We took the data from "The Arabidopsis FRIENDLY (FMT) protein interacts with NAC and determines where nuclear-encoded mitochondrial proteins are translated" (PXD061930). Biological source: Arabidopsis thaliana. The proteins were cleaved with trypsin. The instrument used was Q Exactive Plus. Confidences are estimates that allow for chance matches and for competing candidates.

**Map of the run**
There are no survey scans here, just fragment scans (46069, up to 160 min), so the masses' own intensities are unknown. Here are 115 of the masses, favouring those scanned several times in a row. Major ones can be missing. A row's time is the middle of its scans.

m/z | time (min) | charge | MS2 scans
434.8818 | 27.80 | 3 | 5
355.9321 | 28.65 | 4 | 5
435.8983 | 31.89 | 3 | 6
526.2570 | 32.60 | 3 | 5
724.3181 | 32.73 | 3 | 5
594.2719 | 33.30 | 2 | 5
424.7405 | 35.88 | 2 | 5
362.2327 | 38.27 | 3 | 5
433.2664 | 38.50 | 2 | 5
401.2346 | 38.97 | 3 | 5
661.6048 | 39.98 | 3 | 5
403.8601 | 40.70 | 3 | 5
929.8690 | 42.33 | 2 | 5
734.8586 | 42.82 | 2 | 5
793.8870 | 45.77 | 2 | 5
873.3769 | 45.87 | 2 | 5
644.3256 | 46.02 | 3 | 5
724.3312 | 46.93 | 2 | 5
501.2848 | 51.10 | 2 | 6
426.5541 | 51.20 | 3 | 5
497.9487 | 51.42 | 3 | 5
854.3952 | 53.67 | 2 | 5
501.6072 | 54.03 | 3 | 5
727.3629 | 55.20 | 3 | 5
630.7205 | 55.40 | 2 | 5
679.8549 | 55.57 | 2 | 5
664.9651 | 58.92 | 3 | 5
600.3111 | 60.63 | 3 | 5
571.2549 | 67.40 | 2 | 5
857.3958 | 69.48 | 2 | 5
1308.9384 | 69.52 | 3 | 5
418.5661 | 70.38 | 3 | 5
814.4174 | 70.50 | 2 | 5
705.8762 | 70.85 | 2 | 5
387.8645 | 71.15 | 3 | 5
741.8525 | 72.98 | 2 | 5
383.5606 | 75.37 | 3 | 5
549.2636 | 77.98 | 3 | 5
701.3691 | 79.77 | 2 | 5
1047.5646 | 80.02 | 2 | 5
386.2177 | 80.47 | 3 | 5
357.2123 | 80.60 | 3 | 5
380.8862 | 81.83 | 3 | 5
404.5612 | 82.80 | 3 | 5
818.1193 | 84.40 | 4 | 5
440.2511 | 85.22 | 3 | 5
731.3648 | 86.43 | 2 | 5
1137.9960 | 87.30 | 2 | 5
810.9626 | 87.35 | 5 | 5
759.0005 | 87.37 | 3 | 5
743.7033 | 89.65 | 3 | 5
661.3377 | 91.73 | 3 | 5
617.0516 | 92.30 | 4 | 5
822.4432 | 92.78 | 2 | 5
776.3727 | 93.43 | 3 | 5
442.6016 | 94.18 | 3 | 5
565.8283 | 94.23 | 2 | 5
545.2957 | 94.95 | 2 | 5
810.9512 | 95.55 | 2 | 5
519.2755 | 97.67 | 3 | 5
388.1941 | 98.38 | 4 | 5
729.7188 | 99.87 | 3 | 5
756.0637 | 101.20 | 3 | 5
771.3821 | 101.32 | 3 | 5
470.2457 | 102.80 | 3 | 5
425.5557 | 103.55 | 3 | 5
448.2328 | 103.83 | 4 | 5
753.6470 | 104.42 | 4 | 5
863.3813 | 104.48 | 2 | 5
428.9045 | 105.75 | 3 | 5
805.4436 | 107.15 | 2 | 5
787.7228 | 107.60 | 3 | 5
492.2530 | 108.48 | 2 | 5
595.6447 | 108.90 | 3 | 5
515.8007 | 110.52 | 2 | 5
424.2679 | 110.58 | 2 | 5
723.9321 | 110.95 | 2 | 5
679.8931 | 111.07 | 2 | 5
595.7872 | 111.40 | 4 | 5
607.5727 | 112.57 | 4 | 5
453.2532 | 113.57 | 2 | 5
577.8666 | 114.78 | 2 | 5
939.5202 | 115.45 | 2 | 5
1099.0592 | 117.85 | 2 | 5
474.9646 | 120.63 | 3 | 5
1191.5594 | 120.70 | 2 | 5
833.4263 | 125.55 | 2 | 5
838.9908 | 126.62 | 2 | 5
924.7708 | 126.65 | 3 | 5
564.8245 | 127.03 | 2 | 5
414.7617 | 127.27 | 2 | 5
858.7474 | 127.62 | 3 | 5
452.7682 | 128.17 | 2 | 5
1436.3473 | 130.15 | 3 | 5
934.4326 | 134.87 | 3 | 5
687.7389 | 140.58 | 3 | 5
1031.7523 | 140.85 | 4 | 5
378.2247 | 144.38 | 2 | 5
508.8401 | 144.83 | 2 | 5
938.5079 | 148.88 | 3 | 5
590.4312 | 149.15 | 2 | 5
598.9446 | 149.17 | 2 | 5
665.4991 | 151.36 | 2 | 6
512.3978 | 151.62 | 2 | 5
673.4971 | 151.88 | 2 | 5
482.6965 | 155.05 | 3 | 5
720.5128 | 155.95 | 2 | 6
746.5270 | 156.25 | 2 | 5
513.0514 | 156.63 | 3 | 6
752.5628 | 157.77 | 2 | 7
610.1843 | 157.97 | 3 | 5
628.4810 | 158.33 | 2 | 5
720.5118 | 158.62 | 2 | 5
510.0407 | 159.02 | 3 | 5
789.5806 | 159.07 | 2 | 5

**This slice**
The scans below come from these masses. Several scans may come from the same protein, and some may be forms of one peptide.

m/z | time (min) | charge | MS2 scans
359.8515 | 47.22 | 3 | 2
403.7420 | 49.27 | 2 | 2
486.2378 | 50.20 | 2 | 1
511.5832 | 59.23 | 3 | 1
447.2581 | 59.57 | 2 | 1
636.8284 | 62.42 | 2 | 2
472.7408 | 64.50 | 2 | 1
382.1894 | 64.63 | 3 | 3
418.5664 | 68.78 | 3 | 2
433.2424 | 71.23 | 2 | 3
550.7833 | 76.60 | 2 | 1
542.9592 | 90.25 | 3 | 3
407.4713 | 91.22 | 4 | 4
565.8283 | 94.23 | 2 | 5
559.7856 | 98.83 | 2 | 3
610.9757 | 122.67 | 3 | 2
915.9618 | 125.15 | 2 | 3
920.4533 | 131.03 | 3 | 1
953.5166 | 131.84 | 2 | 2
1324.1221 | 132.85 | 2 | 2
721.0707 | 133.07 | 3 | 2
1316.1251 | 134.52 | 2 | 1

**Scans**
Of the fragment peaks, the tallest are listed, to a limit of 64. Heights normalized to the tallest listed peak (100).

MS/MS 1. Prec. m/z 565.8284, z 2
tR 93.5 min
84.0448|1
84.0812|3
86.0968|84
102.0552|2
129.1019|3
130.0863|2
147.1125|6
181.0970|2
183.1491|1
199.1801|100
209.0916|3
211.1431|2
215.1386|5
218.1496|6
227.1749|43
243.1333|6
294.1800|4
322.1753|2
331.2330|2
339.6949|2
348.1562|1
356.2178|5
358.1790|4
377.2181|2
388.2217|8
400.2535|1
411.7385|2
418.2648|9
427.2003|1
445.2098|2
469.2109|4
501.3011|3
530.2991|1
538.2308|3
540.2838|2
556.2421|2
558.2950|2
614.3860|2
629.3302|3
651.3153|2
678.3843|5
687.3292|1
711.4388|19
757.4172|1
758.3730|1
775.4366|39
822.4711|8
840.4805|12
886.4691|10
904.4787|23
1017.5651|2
Ion assignments: 84.0448 (imm. E-H2O); 84.0812 (imm. K-NH3); 86.0968 (imm. L/I); 102.0552 (imm. E); 129.1019 (y1-H2O); 130.0863 (y1-NH3); 147.1125 (y1); 183.1491 (int(PL-CO)); 199.1801 (a2); 211.1431 (int(PL)); 215.1386 (int(IE-CO)); 218.1496 (y2); 227.1749 (b2); 243.1333 (int(IE)); 331.2330 (y3); 339.6949 (y6++); 348.1562 (int(LM(ox)S)); 356.2178 (b3); 358.1790 (int(PLM(ox))); 388.2217 (y7++); 400.2535 (y4-H2O); 418.2648 (y4); 445.2098 (int(PLM(ox)S)); 501.3011 (y5-CH4SO); 558.2950 (int(PLM(ox)SL)); 614.3860 (y6-CH4SO); 629.3302 (int(PLM(ox)SLA)); 678.3843 (y6); 711.4388 (y7-CH4SO); 775.4366 (y7); 840.4805 (y8-CH4SO); 886.4691 (y8-H2O); 904.4787 (y8); 1017.5651 (y9)
Peptide: LIEPLM(ox)SLAK (near certain, 99%)

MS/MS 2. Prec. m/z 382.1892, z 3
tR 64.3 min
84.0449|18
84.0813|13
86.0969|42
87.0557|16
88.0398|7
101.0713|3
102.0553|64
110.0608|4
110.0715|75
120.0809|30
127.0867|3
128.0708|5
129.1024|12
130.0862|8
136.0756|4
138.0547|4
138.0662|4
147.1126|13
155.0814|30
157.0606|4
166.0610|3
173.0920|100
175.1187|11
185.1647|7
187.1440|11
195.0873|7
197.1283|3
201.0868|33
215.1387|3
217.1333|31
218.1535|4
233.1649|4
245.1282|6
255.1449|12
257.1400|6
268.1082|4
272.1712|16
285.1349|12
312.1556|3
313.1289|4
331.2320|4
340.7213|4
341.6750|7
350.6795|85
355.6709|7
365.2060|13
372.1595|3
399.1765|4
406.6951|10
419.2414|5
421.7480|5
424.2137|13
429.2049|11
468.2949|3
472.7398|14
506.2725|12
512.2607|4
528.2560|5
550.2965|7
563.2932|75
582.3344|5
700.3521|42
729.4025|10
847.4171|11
Ion assignments: 84.0449 (imm. E-H2O); 102.0553 (imm. E); 110.0715 (imm. H); 120.0809 (imm. F); 173.0920 (a2); 175.1187 (y1); 195.0873 (int(HG)); 201.0868 (b2); 245.1282 (y4-NH3++); 255.1449 (y2-NH3); 257.1400 (int(FH-CO)); 272.1712 (y2); 285.1349 (int(FH)); 341.6750 (y6-H2O++); 350.6795 (y6++); 419.2414 (y3); 424.2137 (y7++); 472.7398 (y8++); 506.2725 (y4); 528.2560 (y9-H2O++); 563.2932 (y5); 700.3521 (y6); 847.4171 (y7)
Peptide: AEPFHGSFPR (near certain, 99%)

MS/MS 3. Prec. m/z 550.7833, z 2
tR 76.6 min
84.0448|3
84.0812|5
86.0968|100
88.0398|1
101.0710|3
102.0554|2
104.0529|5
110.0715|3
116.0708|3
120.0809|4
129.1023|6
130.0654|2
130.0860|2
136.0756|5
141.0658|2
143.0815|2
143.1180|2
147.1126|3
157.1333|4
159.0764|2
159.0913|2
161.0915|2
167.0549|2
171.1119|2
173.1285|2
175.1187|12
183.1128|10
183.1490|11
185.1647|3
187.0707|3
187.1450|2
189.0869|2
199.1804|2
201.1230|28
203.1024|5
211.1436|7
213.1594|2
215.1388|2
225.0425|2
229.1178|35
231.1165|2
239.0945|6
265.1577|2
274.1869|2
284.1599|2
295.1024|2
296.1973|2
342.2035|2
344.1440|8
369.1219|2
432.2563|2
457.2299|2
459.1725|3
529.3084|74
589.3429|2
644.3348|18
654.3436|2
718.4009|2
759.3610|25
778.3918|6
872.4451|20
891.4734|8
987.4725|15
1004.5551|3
Ion assignments: 86.0968 (imm. L/I); 88.0398 (imm. D); 141.0658 (int(SA-H2O)); 143.1180 (int(AV-CO)); 159.0764 (int(SA)); 171.1119 (int(AV)); 175.1187 (y1); 201.1230 (a2); 229.1178 (b2); 265.1577 (y5++); 274.1869 (y2); 342.2035 (b3); 344.1440 (int(DLD)); 432.2563 (y4); 457.2299 (b4); 459.1725 (int(DLDD)); 529.3084 (y5); 644.3348 (y6); 759.3610 (y7); 872.4451 (y8); 987.4725 (y9)
Peptide: LDLDDPSAVR (near certain, 99%)

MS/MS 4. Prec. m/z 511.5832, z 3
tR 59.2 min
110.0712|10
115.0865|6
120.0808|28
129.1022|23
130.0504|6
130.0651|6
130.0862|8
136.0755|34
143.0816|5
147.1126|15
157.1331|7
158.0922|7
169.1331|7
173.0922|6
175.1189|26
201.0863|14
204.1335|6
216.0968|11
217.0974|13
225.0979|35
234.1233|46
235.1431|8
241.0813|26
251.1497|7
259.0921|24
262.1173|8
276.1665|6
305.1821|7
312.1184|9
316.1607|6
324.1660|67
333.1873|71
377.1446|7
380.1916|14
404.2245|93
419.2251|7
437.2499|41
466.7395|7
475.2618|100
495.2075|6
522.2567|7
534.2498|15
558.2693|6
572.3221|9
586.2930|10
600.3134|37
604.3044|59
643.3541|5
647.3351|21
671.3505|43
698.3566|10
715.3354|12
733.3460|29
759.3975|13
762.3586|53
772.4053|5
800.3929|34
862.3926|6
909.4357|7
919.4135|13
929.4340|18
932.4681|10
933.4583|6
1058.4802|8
Ion assignments: 110.0712 (imm. H); 115.0865 (int(AA-CO)); 136.0755 (imm. Y); 143.0816 (int(AA)); 158.0922 (y1-NH3); 173.0922 (int(AE-CO)); 175.1189 (y1); 201.0863 (int(AE)); 225.0979 (b2); 241.0813 (int(EE-H2O)); 259.0921 (int(EE)); 276.1665 (y2); 316.1607 (y3-NH3); 324.1660 (b3); 333.1873 (y3); 404.2245 (y4); 437.2499 (b4); 475.2618 (y5); 572.3221 (a5); 586.2930 (y6-H2O); 600.3134 (b5); 604.3044 (y6); 643.3541 (a6); 671.3505 (b6); 715.3354 (y7-H2O); 733.3460 (y7); 800.3929 (b7); 862.3926 (y8); 929.4340 (b8); 1058.4802 (b9)
Peptide: SHVIYAEEEAAGTR (near certain, 99%)
Apparently also in the isolation window: NFDLDNTGK, 2+, precursor 512.24. Ions: 147.1126 (y1); 204.1335 (y2); 262.1173 (b2); 305.1821 (y3); 377.1446 (b3); 419.2251 (y4); 534.2498 (y5); 647.3351 (y6); 762.3586 (y7); 909.4357 (y8)

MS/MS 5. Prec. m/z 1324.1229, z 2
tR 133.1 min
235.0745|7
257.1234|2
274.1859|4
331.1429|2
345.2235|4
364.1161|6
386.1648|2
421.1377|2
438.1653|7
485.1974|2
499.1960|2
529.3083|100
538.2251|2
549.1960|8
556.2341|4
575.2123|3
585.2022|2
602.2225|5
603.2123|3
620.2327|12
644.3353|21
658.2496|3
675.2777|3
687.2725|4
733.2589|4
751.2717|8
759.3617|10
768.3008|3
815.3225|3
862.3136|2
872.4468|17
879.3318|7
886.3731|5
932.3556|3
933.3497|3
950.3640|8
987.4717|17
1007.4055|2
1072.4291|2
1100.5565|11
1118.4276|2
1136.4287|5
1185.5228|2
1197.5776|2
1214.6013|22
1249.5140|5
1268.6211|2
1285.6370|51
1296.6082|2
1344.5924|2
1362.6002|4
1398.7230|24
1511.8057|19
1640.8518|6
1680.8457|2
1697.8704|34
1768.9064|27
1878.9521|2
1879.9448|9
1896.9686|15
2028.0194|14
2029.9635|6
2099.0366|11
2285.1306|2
Relative to scan 3, this peptide measures about 1546.68 Da heavier. Recurring here: scan 3's y2, y5, y6, y7, y8 and y9.
Ion assignments: 235.0745 (b2); 257.1234 (int(GQA)); 274.1859 (y2); 331.1429 (int(QAM)); 345.2235 (y3); 364.1161 (b3); 386.1648 (int(EGQA)); 421.1377 (b4); 485.1974 (b5-CH4SO); 529.3083 (y5); 549.1960 (b5); 556.2341 (b6-CH4SO); 602.2225 (b6-H2O); 603.2123 (b6-NH3); 620.2327 (b6); 644.3353 (y6); 687.2725 (b7-CH4SO); 733.2589 (b7-H2O); 751.2717 (b7); 759.3617 (y7); 862.3136 (b8-NH3); 872.4468 (y8); 879.3318 (b8); 886.3731 (b9-CH4SO); 932.3556 (b9-H2O); 933.3497 (b9-NH3); 950.3640 (b9); 987.4717 (y9); 1072.4291 (b11-CH4SO); 1100.5565 (y10); 1118.4276 (b11-H2O); 1136.4287 (b11); 1185.5228 (b12-CH4SO); 1197.5776 (y11-NH3); 1214.6013 (y11); 1249.5140 (b12); 1285.6370 (y12); 1344.5924 (b13-H2O); 1362.6002 (b13); 1398.7230 (y13); 1511.8057 (y14); 1640.8518 (y15); 1680.8457 (y16-NH3); 1697.8704 (y16); 1768.9064 (y17); 1878.9521 (y18-H2O); 1879.9448 (y18-NH3); 1896.9686 (y18); 2028.0194 (y19); 2099.0366 (y20)
Peptide: M(ox)SEGQAMQAGELIANLDLDDPSAVR (near certain, 99%)

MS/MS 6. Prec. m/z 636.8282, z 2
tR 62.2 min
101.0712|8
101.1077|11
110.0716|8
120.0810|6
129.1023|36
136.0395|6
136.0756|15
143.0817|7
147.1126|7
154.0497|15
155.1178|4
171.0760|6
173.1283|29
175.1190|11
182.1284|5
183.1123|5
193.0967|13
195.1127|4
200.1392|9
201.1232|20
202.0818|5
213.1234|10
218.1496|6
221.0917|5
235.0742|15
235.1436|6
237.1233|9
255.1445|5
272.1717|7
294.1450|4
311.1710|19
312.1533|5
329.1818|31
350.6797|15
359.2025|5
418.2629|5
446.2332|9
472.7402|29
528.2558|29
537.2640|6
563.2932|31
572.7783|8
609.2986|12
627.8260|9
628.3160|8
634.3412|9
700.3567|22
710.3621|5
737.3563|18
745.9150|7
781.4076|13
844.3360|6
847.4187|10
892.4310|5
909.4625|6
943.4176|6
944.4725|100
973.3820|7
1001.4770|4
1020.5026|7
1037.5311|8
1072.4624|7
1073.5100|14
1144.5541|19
Against scan 2, the neutral mass is about 128.10 Da heavier. Recurring here: scan 2's y1, y2, y5, y6, y6++, y7 and y8++. Moved by the same mass: scan 2's b2 to 329.1818 (b3 here).
Ion assignments: 101.1077 (a1); 110.0716 (imm. H); 120.0810 (imm. F); 175.1190 (y1); 182.1284 (b2-H2O); 183.1123 (b2-NH3); 200.1392 (b2); 255.1445 (y2-NH3); 272.1717 (y2); 311.1710 (b3-H2O); 312.1533 (b3-NH3); 329.1818 (b3); 350.6797 (y6++); 472.7402 (y8++); 528.2558 (y9-H2O++); 537.2640 (y9++); 563.2932 (y5); 572.7783 (y10++); 627.8260 (precursor-H2O++); 628.3160 (precursor-NH3++); 700.3567 (y6); 710.3621 (b6); 847.4187 (y7); 944.4725 (y8); 1001.4770 (b9); 1073.5100 (y9); 1144.5541 (y10)
Peptide: KAEPFHGSFPR (near certain, 99%)
Apparently also in the isolation window: GYSNIQYSPSR, 2+, precursor 636.31. Ions: 221.0917 (b2); 359.2025 (y3); 446.2332 (y4); 609.2986 (y5); 737.3563 (y6)

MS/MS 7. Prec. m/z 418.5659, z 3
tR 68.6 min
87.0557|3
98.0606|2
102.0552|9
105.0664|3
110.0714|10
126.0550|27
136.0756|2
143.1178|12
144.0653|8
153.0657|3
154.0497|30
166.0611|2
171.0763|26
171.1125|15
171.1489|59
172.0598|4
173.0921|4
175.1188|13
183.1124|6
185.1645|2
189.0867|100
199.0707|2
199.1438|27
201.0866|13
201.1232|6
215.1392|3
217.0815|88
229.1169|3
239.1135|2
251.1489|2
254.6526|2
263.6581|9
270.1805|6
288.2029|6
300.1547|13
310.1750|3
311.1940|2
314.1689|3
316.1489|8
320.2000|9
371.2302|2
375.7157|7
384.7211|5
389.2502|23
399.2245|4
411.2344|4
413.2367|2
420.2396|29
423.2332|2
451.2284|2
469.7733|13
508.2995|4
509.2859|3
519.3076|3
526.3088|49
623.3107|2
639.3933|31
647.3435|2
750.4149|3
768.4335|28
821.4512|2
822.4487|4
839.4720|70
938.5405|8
Ion assignments: 102.0552 (imm. E); 110.0714 (imm. H); 143.1178 (int(VA-CO)); 171.1125 (int(VA)); 171.1489 (int(VV-CO)); 173.0921 (int(AE-CO)); 175.1188 (y1); 189.0867 (a2); 199.0707 (b2-H2O); 199.1438 (int(VV)); 201.0866 (int(AE)); 201.1232 (int(EV-CO)); 215.1392 (int(TL)); 217.0815 (b2); 229.1169 (int(EV)); 239.1135 (int(HT)); 251.1489 (int(IH)); 254.6526 (y4-H2O++); 263.6581 (y4++); 270.1805 (int(VVA)); 288.2029 (y2); 300.1547 (int(VAE)); 311.1940 (y5-H2O++); 314.1689 (int(AEI)); 316.1489 (b3); 320.2000 (y5++); 375.7157 (y6-H2O++); 384.7211 (y6++); 389.2502 (y3); 399.2245 (int(EVVA)); 411.2344 (y7-H2O++); 413.2367 (int(VAEI)); 420.2396 (y7++); 451.2284 (int(AEIH)); 469.7733 (y8++); 508.2995 (y4-H2O); 509.2859 (y4-NH3); 519.3076 (y9++); 526.3088 (y4); 639.3933 (y5); 768.4335 (y6); 822.4487 (y7-NH3); 839.4720 (y7); 938.5405 (y8)
Peptide: SEVVAEIHTLR (near certain, 99%)

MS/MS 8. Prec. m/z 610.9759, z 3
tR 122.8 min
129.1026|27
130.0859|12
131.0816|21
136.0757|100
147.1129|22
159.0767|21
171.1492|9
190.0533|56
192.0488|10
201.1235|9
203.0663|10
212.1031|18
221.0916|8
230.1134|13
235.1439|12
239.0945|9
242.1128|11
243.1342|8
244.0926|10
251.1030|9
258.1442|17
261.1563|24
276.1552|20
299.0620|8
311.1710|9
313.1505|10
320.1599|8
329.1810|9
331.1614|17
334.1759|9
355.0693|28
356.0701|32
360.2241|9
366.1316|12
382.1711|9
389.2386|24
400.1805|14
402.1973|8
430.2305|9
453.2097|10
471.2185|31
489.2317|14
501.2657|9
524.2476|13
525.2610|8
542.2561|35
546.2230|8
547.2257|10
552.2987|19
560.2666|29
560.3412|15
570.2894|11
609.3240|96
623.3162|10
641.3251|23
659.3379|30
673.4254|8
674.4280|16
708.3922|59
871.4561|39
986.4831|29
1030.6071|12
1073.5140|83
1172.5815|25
Ion assignments: 129.1026 (y1-H2O); 130.0859 (y1-NH3); 131.0816 (a2); 136.0757 (imm. Y); 147.1129 (y1); 159.0767 (b2); 203.0663 (int(SD)); 212.1031 (b3-H2O); 221.0916 (int(GY)); 230.1134 (b3); 243.1342 (int(LE)); 258.1442 (y2-H2O); 276.1552 (y2); 313.1505 (b4-H2O); 320.1599 (int(YVG)); 329.1810 (int(SAAV)); 331.1614 (b4); 334.1759 (int(GYL)); 366.1316 (int(SDY)); 389.2386 (y3); 400.1805 (b5-H2O); 471.2185 (b6-H2O); 489.2317 (b6); 542.2561 (b7-H2O); 552.2987 (y4); 560.2666 (b7); 609.3240 (y5); 641.3251 (b8-H2O); 659.3379 (b8); 708.3922 (y6); 871.4561 (y7); 986.4831 (y8); 1073.5140 (y9); 1172.5815 (y10)
Peptide: ASATSAAVVSDYVGYLEK (near certain, 99%)

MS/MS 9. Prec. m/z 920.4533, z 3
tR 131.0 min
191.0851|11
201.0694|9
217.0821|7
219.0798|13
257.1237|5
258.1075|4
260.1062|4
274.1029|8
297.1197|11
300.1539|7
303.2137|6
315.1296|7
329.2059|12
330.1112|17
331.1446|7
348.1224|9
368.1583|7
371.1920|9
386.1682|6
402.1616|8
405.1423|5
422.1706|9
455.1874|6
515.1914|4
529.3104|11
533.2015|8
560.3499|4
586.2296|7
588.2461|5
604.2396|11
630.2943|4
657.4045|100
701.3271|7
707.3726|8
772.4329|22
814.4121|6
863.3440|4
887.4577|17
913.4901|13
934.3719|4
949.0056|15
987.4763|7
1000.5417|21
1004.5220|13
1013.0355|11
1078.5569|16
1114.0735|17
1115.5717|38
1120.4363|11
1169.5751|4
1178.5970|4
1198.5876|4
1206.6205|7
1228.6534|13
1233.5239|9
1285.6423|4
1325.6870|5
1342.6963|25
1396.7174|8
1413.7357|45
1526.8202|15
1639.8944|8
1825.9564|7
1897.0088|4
Ion assignments: 191.0851 (a2); 201.0694 (b2-H2O); 217.0821 (int(SE)); 219.0798 (b2); 257.1237 (int(GQA)); 258.1075 (int(AGE)); 260.1062 (int(MQ)); 274.1029 (int(SEG)); 297.1197 (int(EGQ-H2O)); 300.1539 (int(GEL)); 303.2137 (y2); 315.1296 (int(EGQ)); 329.2059 (y6++); 330.1112 (b3-H2O); 331.1446 (int(QAM)); 348.1224 (b3); 371.1920 (int(AGEL)); 386.1682 (int(EGQA)); 402.1616 (int(SEGQ)); 405.1423 (b4); 515.1914 (b5-H2O); 533.2015 (b5); 560.3499 (y5); 586.2296 (b6-H2O); 604.2396 (b6); 657.4045 (y6); 707.3726 (y13++); 772.4329 (y7); 863.3440 (b8); 887.4577 (y8); 913.4901 (y17++); 934.3719 (b9); 949.0056 (y18++); 1000.5417 (y9); 1004.5220 (y19-NH3++); 1013.0355 (y19++); 1078.5569 (y20++); 1114.0735 (y21++); 1115.5717 (y10); 1120.4363 (b11); 1206.6205 (y23++); 1228.6534 (y11); 1233.5239 (b12); 1342.6963 (y12); 1396.7174 (y13-NH3); 1413.7357 (y13); 1526.8202 (y14); 1639.8944 (y15); 1825.9564 (y17); 1897.0088 (y18)
Peptide: MSEGQAMQAGELIANLDLDDPSAVRK (near certain, 99%)

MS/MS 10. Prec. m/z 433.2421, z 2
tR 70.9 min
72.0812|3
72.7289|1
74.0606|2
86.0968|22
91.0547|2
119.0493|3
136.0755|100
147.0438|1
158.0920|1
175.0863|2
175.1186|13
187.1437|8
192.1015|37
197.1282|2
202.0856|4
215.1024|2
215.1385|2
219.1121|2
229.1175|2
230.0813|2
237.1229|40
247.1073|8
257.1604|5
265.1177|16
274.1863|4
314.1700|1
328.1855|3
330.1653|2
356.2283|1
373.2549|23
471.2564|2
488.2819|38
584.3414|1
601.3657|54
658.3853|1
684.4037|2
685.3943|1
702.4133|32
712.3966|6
Ion assignments: 72.0812 (imm. V); 74.0606 (imm. T); 86.0968 (imm. L/I); 136.0755 (imm. Y); 158.0920 (y1-NH3); 175.1186 (y1); 187.1437 (int(TI-CO)); 197.1282 (int(TI-H2O)); 215.1024 (int(DV)); 215.1385 (int(TI)); 229.1175 (int(ID)); 237.1229 (a2); 247.1073 (b2-H2O); 257.1604 (y2-NH3); 265.1177 (b2); 274.1863 (y2); 314.1700 (int(DVV)); 328.1855 (int(IDV)); 330.1653 (int(TID)); 356.2283 (y3-NH3); 373.2549 (y3); 471.2564 (y4-NH3); 488.2819 (y4); 584.3414 (y5-NH3); 601.3657 (y5); 684.4037 (y6-H2O); 702.4133 (y6)
Peptide: YTIDVVR (near certain, 99%)

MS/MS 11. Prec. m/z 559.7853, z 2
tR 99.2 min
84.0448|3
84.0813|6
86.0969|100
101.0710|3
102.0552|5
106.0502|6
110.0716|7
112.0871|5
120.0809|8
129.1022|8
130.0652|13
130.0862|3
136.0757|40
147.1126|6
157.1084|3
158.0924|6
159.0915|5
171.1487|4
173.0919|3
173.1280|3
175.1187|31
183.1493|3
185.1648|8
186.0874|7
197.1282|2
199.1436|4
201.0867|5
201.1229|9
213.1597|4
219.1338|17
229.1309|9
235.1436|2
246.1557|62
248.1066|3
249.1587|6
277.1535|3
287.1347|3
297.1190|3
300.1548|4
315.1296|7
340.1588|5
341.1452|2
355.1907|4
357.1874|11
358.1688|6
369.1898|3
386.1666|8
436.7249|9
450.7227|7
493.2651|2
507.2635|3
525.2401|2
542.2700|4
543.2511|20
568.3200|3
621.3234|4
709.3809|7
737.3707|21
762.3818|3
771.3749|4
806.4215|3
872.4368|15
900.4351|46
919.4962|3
Ion assignments: 84.0448 (imm. E-H2O); 86.0969 (imm. L/I); 102.0552 (imm. E); 106.0502 (y1); 112.0871 (imm. R-NH3); 136.0757 (imm. Y); 159.0915 (imm. W); 173.0919 (a2); 201.0867 (b2); 201.1229 (y2-H2O); 219.1338 (y2); 249.1587 (int(YL-CO)); 277.1535 (int(YL)); 340.1588 (b3-NH3); 357.1874 (b3); 369.1898 (b6++); 450.7227 (b7++); 507.2635 (b8++); 709.3809 (a6); 737.3707 (b6); 762.3818 (y6); 872.4368 (a7); 900.4351 (b7)
Peptide: AERPPWYLS (very likely, 95%)

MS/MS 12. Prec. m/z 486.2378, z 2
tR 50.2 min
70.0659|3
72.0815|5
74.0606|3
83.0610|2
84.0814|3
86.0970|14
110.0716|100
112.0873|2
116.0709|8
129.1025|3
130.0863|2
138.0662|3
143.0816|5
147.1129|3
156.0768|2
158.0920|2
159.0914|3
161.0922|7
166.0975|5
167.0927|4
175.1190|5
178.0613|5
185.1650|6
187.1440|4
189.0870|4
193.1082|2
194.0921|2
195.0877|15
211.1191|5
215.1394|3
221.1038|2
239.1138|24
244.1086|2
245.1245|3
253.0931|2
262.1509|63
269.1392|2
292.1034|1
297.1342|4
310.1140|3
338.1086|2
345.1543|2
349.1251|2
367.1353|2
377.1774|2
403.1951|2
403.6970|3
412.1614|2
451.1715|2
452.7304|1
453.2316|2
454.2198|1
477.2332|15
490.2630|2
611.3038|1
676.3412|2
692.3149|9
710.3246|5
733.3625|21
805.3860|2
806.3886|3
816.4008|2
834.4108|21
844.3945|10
Ion assignments: 74.0606 (imm. T); 86.0970 (imm. L/I); 110.0716 (imm. H); 112.0873 (imm. R-NH3); 158.0920 (y1-NH3); 159.0914 (imm. W); 175.1190 (y1); 211.1191 (a2); 221.1038 (b2-H2O); 239.1138 (b2); 244.1086 (int(GW)); 245.1245 (y2-NH3); 262.1509 (y2); 345.1543 (int(TGW)); 377.1774 (y3); 477.2332 (precursor-H2O++); 490.2630 (y4); 676.3412 (y5); 692.3149 (b6-H2O); 710.3246 (b6); 733.3625 (y6); 816.4008 (y7-H2O); 834.4108 (y7)
Peptide: HTGWLDSR (near certain, 99%)

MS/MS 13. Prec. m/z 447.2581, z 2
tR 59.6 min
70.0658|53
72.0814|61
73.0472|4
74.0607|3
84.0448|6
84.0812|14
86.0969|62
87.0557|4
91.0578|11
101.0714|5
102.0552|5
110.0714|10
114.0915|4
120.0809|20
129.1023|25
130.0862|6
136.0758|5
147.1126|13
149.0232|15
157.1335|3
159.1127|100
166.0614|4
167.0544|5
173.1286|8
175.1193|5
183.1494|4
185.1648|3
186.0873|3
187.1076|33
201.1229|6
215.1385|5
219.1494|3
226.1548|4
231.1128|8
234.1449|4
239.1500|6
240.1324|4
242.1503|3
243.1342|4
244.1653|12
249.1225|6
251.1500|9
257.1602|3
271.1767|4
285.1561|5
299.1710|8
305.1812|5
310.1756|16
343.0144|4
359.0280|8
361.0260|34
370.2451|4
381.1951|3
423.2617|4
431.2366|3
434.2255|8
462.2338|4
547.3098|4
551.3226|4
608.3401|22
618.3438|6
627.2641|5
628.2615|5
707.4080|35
Ion assignments: 72.0814 (imm. V); 84.0812 (imm. K-NH3); 86.0969 (imm. L/I); 129.1023 (y1-H2O); 130.0862 (y1-NH3); 136.0758 (imm. Y); 147.1126 (y1); 159.1127 (a2); 186.0873 (int(GGA)); 187.1076 (b2); 242.1503 (int(GAL)); 285.1561 (int(VGGA)); 299.1710 (int(GGAL)); 310.1756 (y2); 423.2617 (y3); 551.3226 (y5); 608.3401 (y6); 707.4080 (y7)
Peptide: SVVGGALYK (near certain, 99%)

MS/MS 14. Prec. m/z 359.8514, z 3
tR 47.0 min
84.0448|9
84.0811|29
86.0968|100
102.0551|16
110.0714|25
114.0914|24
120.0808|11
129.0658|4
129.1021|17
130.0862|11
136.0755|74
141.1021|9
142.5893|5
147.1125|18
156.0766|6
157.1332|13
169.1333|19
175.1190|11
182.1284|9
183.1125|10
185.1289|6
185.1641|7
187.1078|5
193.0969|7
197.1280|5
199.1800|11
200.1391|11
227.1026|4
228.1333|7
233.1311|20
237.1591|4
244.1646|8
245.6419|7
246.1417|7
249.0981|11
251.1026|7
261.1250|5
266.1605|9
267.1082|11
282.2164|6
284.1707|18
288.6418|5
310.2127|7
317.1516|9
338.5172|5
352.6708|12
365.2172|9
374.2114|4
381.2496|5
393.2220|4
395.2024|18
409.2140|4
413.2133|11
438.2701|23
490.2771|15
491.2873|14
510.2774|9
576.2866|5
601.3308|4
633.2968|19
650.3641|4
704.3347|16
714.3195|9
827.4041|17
Ion assignments: 84.0448 (imm. E-H2O); 84.0811 (imm. K-NH3); 86.0968 (imm. L/I); 102.0551 (imm. E); 110.0714 (imm. H); 129.0658 (int(AG)); 129.1021 (y1-H2O); 130.0862 (y1-NH3); 136.0755 (imm. Y); 142.5893 (y2++); 147.1125 (y1); 157.1332 (int(LA-CO)); 185.1289 (int(LA)); 197.1280 (b2-CH4SO); 233.1311 (a2); 249.0981 (int(EH-H2O)); 261.1250 (b2); 266.1605 (y2-H2O); 267.1082 (int(EH)); 284.1707 (y2); 288.6418 (y4++); 310.2127 (b3-CH4SO); 317.1516 (y5++); 338.5172 (precursor-CH4SO+++); 352.6708 (y6++); 374.2114 (b3); 381.2496 (b4-CH4SO); 395.2024 (y3-H2O); 409.2140 (y7++); 413.2133 (y3); 438.2701 (b5-CH4SO); 601.3308 (b6-CH4SO); 633.2968 (y5); 704.3347 (y6)
Peptide: M(ox)ILAGYEHK (near certain, 99%)

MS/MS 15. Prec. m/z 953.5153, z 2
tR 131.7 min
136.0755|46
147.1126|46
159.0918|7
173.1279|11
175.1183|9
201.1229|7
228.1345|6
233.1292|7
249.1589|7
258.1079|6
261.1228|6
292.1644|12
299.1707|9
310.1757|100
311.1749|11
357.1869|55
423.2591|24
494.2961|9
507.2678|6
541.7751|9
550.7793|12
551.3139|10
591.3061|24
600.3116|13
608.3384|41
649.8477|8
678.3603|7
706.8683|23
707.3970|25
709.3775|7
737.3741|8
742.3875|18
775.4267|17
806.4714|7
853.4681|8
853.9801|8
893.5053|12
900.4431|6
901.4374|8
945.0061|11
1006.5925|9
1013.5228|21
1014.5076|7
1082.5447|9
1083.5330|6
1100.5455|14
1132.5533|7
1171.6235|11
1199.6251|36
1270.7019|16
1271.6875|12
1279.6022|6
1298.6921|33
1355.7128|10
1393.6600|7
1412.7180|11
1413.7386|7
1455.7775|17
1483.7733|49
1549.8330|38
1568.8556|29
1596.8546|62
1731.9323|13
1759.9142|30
Against scan 11, this peptide measures about 787.46 Da heavier. The peaks in common include that scan's b3, b6, b7 and b8++. Moved by the same mass: that scan's y1 to 893.5053 (y9 here), y2 to 1006.5925 (y10 here), y6 to 1549.8330 (y14 here).
Ion assignments: 136.0755 (imm. Y); 147.1126 (y1); 159.0918 (imm. W); 173.1279 (int(LS-CO)); 201.1229 (int(LS)); 292.1644 (y2-H2O); 299.1707 (int(GGAL)); 310.1757 (y2); 357.1869 (b3); 423.2591 (y3); 494.2961 (y4); 507.2678 (b8++); 541.7751 (b9-H2O++); 550.7793 (b9++); 551.3139 (y5); 591.3061 (y6-NH3); 600.3116 (b10++); 608.3384 (y6); 649.8477 (b11++); 678.3603 (b12++); 706.8683 (b13++); 707.3970 (y7); 709.3775 (a6); 737.3741 (b6); 742.3875 (b14++); 775.4267 (y14++); 806.4714 (y8); 853.4681 (y15++); 893.5053 (y9); 900.4431 (b7); 945.0061 (precursor-NH3++); 1006.5925 (y10); 1013.5228 (b8); 1082.5447 (b9-H2O); 1083.5330 (b9-NH3); 1100.5455 (b9); 1171.6235 (a10); 1199.6251 (b10); 1298.6921 (b11); 1355.7128 (b12); 1412.7180 (b13); 1455.7775 (a14); 1483.7733 (b14); 1549.8330 (y14); 1568.8556 (a15); 1596.8546 (b15); 1759.9142 (b16)
Peptide: AERPPWYLSVVGGALYK (near certain, 99%)

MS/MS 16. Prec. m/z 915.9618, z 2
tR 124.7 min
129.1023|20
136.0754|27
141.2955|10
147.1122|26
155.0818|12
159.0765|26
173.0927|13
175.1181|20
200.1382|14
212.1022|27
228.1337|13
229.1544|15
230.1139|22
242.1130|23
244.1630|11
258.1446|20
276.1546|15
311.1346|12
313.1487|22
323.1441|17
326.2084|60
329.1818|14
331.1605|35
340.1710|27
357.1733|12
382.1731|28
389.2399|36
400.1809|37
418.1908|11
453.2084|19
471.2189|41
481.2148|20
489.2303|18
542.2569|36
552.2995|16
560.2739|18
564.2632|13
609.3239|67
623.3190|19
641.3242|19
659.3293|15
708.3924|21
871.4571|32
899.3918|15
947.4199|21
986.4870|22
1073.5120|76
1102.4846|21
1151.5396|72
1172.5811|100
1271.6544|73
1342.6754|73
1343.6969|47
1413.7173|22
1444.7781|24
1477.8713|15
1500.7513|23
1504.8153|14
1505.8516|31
The same neutral mass as scan 8, in a different charge state, but 2 min later. Recurring here: that scan's y3, y4, y5, y6, y7, y8, y9 and y10.
Ion assignments: 129.1023 (y1-H2O); 136.0754 (imm. Y); 147.1122 (y1); 155.0818 (int(AT-H2O)); 159.0765 (b2); 173.0927 (int(AT)); 212.1022 (b3-H2O); 230.1139 (b3); 258.1446 (y2-H2O); 276.1546 (y2); 313.1487 (b4-H2O); 329.1818 (int(SAAV)); 331.1605 (b4); 389.2399 (y3); 400.1809 (b5-H2O); 418.1908 (b5); 471.2189 (b6-H2O); 489.2303 (b6); 542.2569 (b7-H2O); 552.2995 (y4); 560.2739 (b7); 609.3239 (y5); 641.3242 (b8-H2O); 659.3293 (b8); 708.3924 (y6); 871.4571 (y7); 986.4870 (y8); 1073.5120 (y9); 1172.5811 (y10); 1271.6544 (y11); 1342.6754 (y12); 1413.7173 (y13); 1500.7513 (y14)
Peptide: ASATSAAVVSDYVGYLEK (near certain, 99%)

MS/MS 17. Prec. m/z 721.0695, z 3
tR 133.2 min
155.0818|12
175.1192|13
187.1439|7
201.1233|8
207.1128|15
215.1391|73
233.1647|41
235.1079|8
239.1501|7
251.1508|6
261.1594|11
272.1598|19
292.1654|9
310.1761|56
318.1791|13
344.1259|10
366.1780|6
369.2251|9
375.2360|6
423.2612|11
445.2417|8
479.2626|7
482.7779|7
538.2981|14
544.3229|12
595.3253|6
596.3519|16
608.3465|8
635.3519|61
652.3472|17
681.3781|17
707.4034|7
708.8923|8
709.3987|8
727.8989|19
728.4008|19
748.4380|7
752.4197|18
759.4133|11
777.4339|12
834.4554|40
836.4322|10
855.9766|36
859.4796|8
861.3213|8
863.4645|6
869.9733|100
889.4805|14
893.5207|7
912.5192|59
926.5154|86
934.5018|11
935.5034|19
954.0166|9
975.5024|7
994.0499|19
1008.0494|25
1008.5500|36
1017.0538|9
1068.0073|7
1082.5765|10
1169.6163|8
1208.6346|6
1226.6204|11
Compared with scan 15, the neutral mass is about 255.17 Da heavier. Recurring here: scan 15's y2, y3, y6 and y7. Shifted by that mass, divided by the ion's charge: scan 15's b10++ to 727.8989 (b12++ here), b11++ to 777.4339 (b13++ here), b13++ to 834.4554 (b15++ here), b14++ to 869.9733 (b16++ here).
Ion assignments: 239.1501 (b2-NH3); 292.1654 (y2-H2O); 310.1761 (y2); 423.2612 (y3); 595.3253 (b5-NH3); 608.3465 (y6); 707.4034 (y7); 727.8989 (b12++); 728.4008 (b12++ iso1); 777.4339 (b13++); 834.4554 (b15++); 869.9733 (b16++); 926.5154 (b17++); 1008.0494 (b18++); 1008.5500 (b18++ iso1)
Peptide: VRAERPPWYLSVVGGALYK (very likely, 90%)

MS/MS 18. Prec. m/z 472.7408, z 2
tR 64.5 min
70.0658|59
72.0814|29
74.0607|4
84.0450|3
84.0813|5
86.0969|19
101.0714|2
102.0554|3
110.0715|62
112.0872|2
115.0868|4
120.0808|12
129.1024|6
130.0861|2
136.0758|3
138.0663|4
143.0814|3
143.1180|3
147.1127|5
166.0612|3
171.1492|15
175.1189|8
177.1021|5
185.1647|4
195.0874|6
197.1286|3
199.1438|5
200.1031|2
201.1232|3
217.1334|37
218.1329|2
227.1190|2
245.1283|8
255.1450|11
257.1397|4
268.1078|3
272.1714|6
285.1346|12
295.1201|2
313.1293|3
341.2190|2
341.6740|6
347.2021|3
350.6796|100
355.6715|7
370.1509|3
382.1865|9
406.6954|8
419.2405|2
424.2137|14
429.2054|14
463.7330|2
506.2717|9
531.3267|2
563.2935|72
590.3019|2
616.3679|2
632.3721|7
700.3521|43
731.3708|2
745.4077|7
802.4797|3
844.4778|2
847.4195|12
Against scan 2, the neutral mass is about 200.08 Da lighter. The peaks in common include scan 2's y2, y3, y4, y5, y6, y6++, y7 and y7++.
Ion assignments: 70.0658 (imm. P); 110.0715 (imm. H); 112.0872 (imm. R-NH3); 120.0808 (imm. F); 175.1189 (y1); 195.0874 (int(HG)); 217.1334 (a2); 227.1190 (b2-H2O); 245.1283 (b2); 255.1450 (y2-NH3); 257.1397 (int(FH-CO)); 272.1714 (y2); 285.1346 (int(FH)); 341.6740 (y6-H2O++); 350.6796 (y6++); 382.1865 (b3); 419.2405 (y3); 424.2137 (y7++); 463.7330 (precursor-H2O++); 506.2717 (y4); 563.2935 (y5); 700.3521 (y6); 847.4195 (y7)
Peptide: PFHGSFPR (near certain, 99%)

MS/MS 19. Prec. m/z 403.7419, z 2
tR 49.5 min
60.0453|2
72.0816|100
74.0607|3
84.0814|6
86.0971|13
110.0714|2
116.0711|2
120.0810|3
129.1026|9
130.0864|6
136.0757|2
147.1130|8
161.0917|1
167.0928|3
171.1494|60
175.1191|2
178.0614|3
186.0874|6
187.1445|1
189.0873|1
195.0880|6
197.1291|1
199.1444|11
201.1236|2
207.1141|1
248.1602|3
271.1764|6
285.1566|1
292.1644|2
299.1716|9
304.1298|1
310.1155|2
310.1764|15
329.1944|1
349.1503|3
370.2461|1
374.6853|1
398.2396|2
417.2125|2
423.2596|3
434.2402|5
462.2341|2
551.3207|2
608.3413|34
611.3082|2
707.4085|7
Relative to scan 13, this peptide measures about 87.03 Da lighter. Recurring here: scan 13's y1, y2, y3, y5, y6 and y7.
Ion assignments: 72.0816 (imm. V); 84.0814 (imm. K-NH3); 86.0971 (imm. L/I); 129.1026 (y1-H2O); 130.0864 (y1-NH3); 136.0757 (imm. Y); 147.1130 (y1); 171.1494 (a2); 186.0874 (int(GGA)); 199.1444 (b2); 285.1566 (int(VGGA)); 292.1644 (y2-H2O); 299.1716 (int(GGAL)); 310.1764 (y2); 423.2596 (y3); 551.3207 (y5); 608.3413 (y6); 707.4085 (y7)
Peptide: VVGGALYK (near certain, 99%)

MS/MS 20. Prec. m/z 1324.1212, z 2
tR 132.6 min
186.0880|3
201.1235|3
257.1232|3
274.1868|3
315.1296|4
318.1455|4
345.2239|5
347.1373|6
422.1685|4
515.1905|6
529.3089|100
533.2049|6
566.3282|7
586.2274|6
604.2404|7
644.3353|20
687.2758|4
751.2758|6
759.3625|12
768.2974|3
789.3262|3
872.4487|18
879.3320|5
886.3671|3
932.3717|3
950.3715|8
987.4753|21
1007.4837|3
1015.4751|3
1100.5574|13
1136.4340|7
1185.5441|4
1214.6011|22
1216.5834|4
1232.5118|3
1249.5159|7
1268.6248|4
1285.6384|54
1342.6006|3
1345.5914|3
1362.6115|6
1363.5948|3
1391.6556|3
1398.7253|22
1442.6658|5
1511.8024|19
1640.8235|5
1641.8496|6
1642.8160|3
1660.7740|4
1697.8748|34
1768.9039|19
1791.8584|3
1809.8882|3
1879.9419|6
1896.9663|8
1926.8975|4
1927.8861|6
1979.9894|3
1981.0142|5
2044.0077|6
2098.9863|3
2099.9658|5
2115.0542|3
The same precursor as scan 5. A modification may sit on another residue here, which would move the fragments between the two sites. Shared peaks include scan 5's y10, y11, y12, y13, y14, y16, y17 and y18.
Ion assignments: 186.0880 (int(GQ)); 257.1232 (int(GQA)); 274.1868 (y2); 315.1296 (int(EGQ)); 345.2239 (y3); 347.1373 (int(QAM(ox))); 515.1905 (b5-H2O); 529.3089 (y5); 533.2049 (b5); 586.2274 (b6-H2O); 604.2404 (b6); 644.3353 (y6); 687.2758 (b7-CH4SO); 751.2758 (b7); 759.3625 (y7); 872.4487 (y8); 879.3320 (b8); 886.3671 (b9-CH4SO); 950.3715 (b9); 987.4753 (y9); 1100.5574 (y10); 1136.4340 (b11); 1214.6011 (y11); 1249.5159 (b12); 1268.6248 (y12-NH3); 1285.6384 (y12); 1345.5914 (b13-NH3); 1362.6115 (b13); 1398.7253 (y13); 1511.8024 (y14); 1660.7740 (b16); 1697.8748 (y16); 1768.9039 (y17); 1879.9419 (y18-NH3); 1896.9663 (y18); 2044.0077 (y19); 2115.0542 (y20)
Peptide: MSEGQAM(ox)QAGELIANLDLDDPSAVR (near certain, 99%)

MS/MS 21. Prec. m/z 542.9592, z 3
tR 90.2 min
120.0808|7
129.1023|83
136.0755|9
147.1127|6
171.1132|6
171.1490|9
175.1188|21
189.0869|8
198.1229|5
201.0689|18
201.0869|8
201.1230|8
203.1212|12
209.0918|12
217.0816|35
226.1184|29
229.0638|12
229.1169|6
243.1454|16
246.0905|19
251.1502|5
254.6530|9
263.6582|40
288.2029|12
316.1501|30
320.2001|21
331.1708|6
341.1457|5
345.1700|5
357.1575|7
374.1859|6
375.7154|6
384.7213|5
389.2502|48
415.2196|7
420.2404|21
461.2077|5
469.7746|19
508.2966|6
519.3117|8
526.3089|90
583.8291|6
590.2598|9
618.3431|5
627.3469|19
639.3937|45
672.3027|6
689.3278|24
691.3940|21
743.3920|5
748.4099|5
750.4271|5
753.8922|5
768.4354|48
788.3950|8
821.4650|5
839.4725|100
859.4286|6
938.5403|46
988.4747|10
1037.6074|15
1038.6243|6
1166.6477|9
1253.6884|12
Compared with scan 7, the neutral mass is about 373.18 Da heavier. Shared peaks include scan 7's y5++, y6, y6++, y7, y7++, y8, y8++ and y9++. Moved by the same mass: that scan's b2 to 590.2598 (b5 here), b3 to 689.3278 (b6 here).
Ion assignments: 171.1132 (int(VA)); 175.1188 (y1); 189.0869 (int(SE-CO)); 201.0869 (int(AE)); 201.1230 (int(EV-CO)); 217.0816 (int(SE)); 229.0638 (b2-NH3); 229.1169 (int(EV)); 243.1454 (int(NK)); 246.0905 (b2); 251.1502 (int(IH)); 254.6530 (y4-H2O++); 263.6582 (y4++); 288.2029 (y2); 316.1501 (int(SEV)); 320.2001 (y5++); 345.1700 (b6++); 357.1575 (b3-NH3); 374.1859 (b3); 375.7154 (y6-H2O++); 384.7213 (y6++); 389.2502 (y3); 415.2196 (int(SEVV)); 420.2404 (y7++); 469.7746 (y8++); 508.2966 (y4-H2O); 519.3117 (y9++); 526.3089 (y4); 583.8291 (y10++); 590.2598 (b5); 618.3431 (y11-H2O++); 627.3469 (y11++); 639.3937 (y5); 672.3027 (b6-NH3); 689.3278 (b6); 691.3940 (y12++); 748.4099 (y13++); 750.4271 (y6-H2O); 768.4354 (y6); 788.3950 (b7); 821.4650 (y7-H2O); 839.4725 (y7); 859.4286 (b8); 938.5403 (y8); 988.4747 (b9); 1037.6074 (y9); 1166.6477 (y10); 1253.6884 (y11)
Peptide: MNKSEVVAEIHTLR (near certain, 99%)

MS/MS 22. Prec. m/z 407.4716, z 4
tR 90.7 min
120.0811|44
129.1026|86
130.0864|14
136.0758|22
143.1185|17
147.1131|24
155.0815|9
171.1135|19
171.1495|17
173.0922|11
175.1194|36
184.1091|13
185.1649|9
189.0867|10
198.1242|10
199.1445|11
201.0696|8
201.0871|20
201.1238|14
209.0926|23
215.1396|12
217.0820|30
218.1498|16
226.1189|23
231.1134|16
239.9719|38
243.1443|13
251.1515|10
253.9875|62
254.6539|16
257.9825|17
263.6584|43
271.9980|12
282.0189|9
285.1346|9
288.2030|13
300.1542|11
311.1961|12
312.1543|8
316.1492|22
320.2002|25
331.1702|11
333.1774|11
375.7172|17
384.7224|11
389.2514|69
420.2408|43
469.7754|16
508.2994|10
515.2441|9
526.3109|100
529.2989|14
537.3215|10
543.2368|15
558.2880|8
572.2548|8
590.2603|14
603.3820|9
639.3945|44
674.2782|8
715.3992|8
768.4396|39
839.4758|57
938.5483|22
The same neutral mass as scan 21, at another charge and at about the same time. The peaks in common include scan 21's y5, y5++, y6, y6++, y7, y7++, y8 and y8++.
Ion assignments: 143.1185 (int(VA-CO)); 171.1135 (int(VA)); 171.1495 (int(VV-CO)); 173.0922 (int(AE-CO)); 175.1194 (y1); 189.0867 (int(SE-CO)); 199.1445 (int(VV)); 201.0871 (int(AE)); 215.1396 (int(TL)); 217.0820 (int(SE)); 231.1134 (b4++); 243.1443 (int(NK)); 251.1515 (int(IH)); 254.6539 (y4-H2O++); 263.6584 (y4++); 288.2030 (y2); 300.1542 (int(VAE)); 311.1961 (y5-H2O++); 316.1492 (int(SEV)); 320.2002 (y5++); 375.7172 (y6-H2O++); 384.7224 (y6++); 389.2514 (y3); 420.2408 (y7++); 469.7754 (y8++); 508.2994 (y4-H2O); 526.3109 (y4); 572.2548 (b5-H2O); 590.2603 (b5); 639.3945 (y5); 768.4396 (y6); 839.4758 (y7); 938.5483 (y8)
Peptide: MNKSEVVAEIHTLR (near certain, 99%)

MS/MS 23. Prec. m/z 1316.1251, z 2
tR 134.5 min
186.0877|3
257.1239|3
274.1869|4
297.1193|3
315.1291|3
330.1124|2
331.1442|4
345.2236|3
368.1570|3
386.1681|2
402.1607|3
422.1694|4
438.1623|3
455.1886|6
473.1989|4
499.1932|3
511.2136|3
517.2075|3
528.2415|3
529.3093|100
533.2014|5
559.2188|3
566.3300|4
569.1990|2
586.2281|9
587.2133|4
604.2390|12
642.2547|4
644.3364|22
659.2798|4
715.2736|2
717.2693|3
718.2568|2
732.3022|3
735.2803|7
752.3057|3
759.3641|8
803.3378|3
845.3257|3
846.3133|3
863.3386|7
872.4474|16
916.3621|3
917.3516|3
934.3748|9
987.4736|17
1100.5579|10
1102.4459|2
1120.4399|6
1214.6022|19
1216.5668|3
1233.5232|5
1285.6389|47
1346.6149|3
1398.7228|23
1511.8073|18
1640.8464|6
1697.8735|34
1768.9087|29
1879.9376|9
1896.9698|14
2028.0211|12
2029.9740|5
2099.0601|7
Relative to scan 20, the neutral mass is about 15.99 Da lighter. The peaks in common include that scan's y10, y11, y12, y13, y14, y16, y17 and y18. Shifted by that mass: that scan's b7 to 735.2803, b8 to 863.3386, b9 to 934.3748, b11 to 1120.4399, b12 to 1233.5232.
Ion assignments: 186.0877 (int(GQ)); 257.1239 (int(GQA)); 274.1869 (y2); 297.1193 (int(EGQ-H2O)); 315.1291 (int(EGQ)); 330.1124 (b3-H2O); 331.1442 (int(QAM)); 345.2236 (y3); 386.1681 (int(EGQA)); 402.1607 (int(SEGQ)); 529.3093 (y5); 533.2014 (b5); 586.2281 (b6-H2O); 587.2133 (b6-NH3); 604.2390 (b6); 644.3364 (y6); 717.2693 (b7-H2O); 718.2568 (b7-NH3); 735.2803 (b7); 759.3641 (y7); 845.3257 (b8-H2O); 846.3133 (b8-NH3); 863.3386 (b8); 872.4474 (y8); 916.3621 (b9-H2O); 917.3516 (b9-NH3); 934.3748 (b9); 987.4736 (y9); 1100.5579 (y10); 1120.4399 (b11); 1214.6022 (y11); 1233.5232 (b12); 1285.6389 (y12); 1346.6149 (b13); 1398.7228 (y13); 1511.8073 (y14); 1640.8464 (y15); 1697.8735 (y16); 1768.9087 (y17); 1879.9376 (y18-NH3); 1896.9698 (y18); 2028.0211 (y19); 2099.0601 (y20)
Peptide: MSEGQAMQAGELIANLDLDDPSAVR (near certain, 99%)

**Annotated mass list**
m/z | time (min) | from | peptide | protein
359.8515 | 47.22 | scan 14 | M(ox)ILAGYEHK | ACC1
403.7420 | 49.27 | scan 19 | VVGGALYK | ACC1 (or a close relative)
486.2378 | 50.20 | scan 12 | HTGWLDSR | ACC1 (or a close relative)
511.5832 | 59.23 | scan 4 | SHVIYAEEEAAGTR | ACC1
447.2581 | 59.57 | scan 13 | SVVGGALYK | ACC1 (or a close relative)
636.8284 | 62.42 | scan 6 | KAEPFHGSFPR | ACC1
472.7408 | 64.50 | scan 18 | PFHGSFPR | ACC1
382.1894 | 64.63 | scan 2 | AEPFHGSFPR | ACC1
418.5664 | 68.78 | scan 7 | SEVVAEIHTLR | ACC1 (or a close relative)
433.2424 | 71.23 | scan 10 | YTIDVVR | ACC1 (or a close relative)
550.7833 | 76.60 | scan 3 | LDLDDPSAVR | ACC1 (or a close relative)
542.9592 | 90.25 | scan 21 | MNKSEVVAEIHTLR | ACC1
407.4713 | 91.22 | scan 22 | MNKSEVVAEIHTLR | ACC1
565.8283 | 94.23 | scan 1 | LIEPLM(ox)SLAK | ACC1
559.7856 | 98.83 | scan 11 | AERPPWYLS | ACC1 (or a close relative)
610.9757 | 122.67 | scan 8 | ASATSAAVVSDYVGYLEK | ACC1
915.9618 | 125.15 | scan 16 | ASATSAAVVSDYVGYLEK | ACC1
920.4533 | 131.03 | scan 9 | MSEGQAMQAGELIANLDLDDPSAVRK | ACC1
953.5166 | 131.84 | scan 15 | AERPPWYLSVVGGALYK | ACC1 (or a close relative)
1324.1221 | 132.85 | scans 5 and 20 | MSEGQAM(ox)QAGELIANLDLDDPSAVR | ACC1
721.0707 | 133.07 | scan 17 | VRAERPPWYLSVVGGALYK | ACC1 (or a close relative)
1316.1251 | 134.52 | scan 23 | MSEGQAMQAGELIANLDLDDPSAVR | ACC1

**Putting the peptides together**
- Scans 1, 2, 3, 4, 5, 6, 7, 8, 9, 10, 11, 12, 13, 14, 15, 16, 17, 18, 19, 20, 21, 22 and 23: 19 peptides of Acetyl-CoA carboxylase 1 (ACC1, Q38970). These scans cover residues 534-541, 546-582, 606-612, 622-635, 647-660, 728-763, 787-795 and 882-891 of its 2254 residues. 9 of the peptides could also come from a close relative.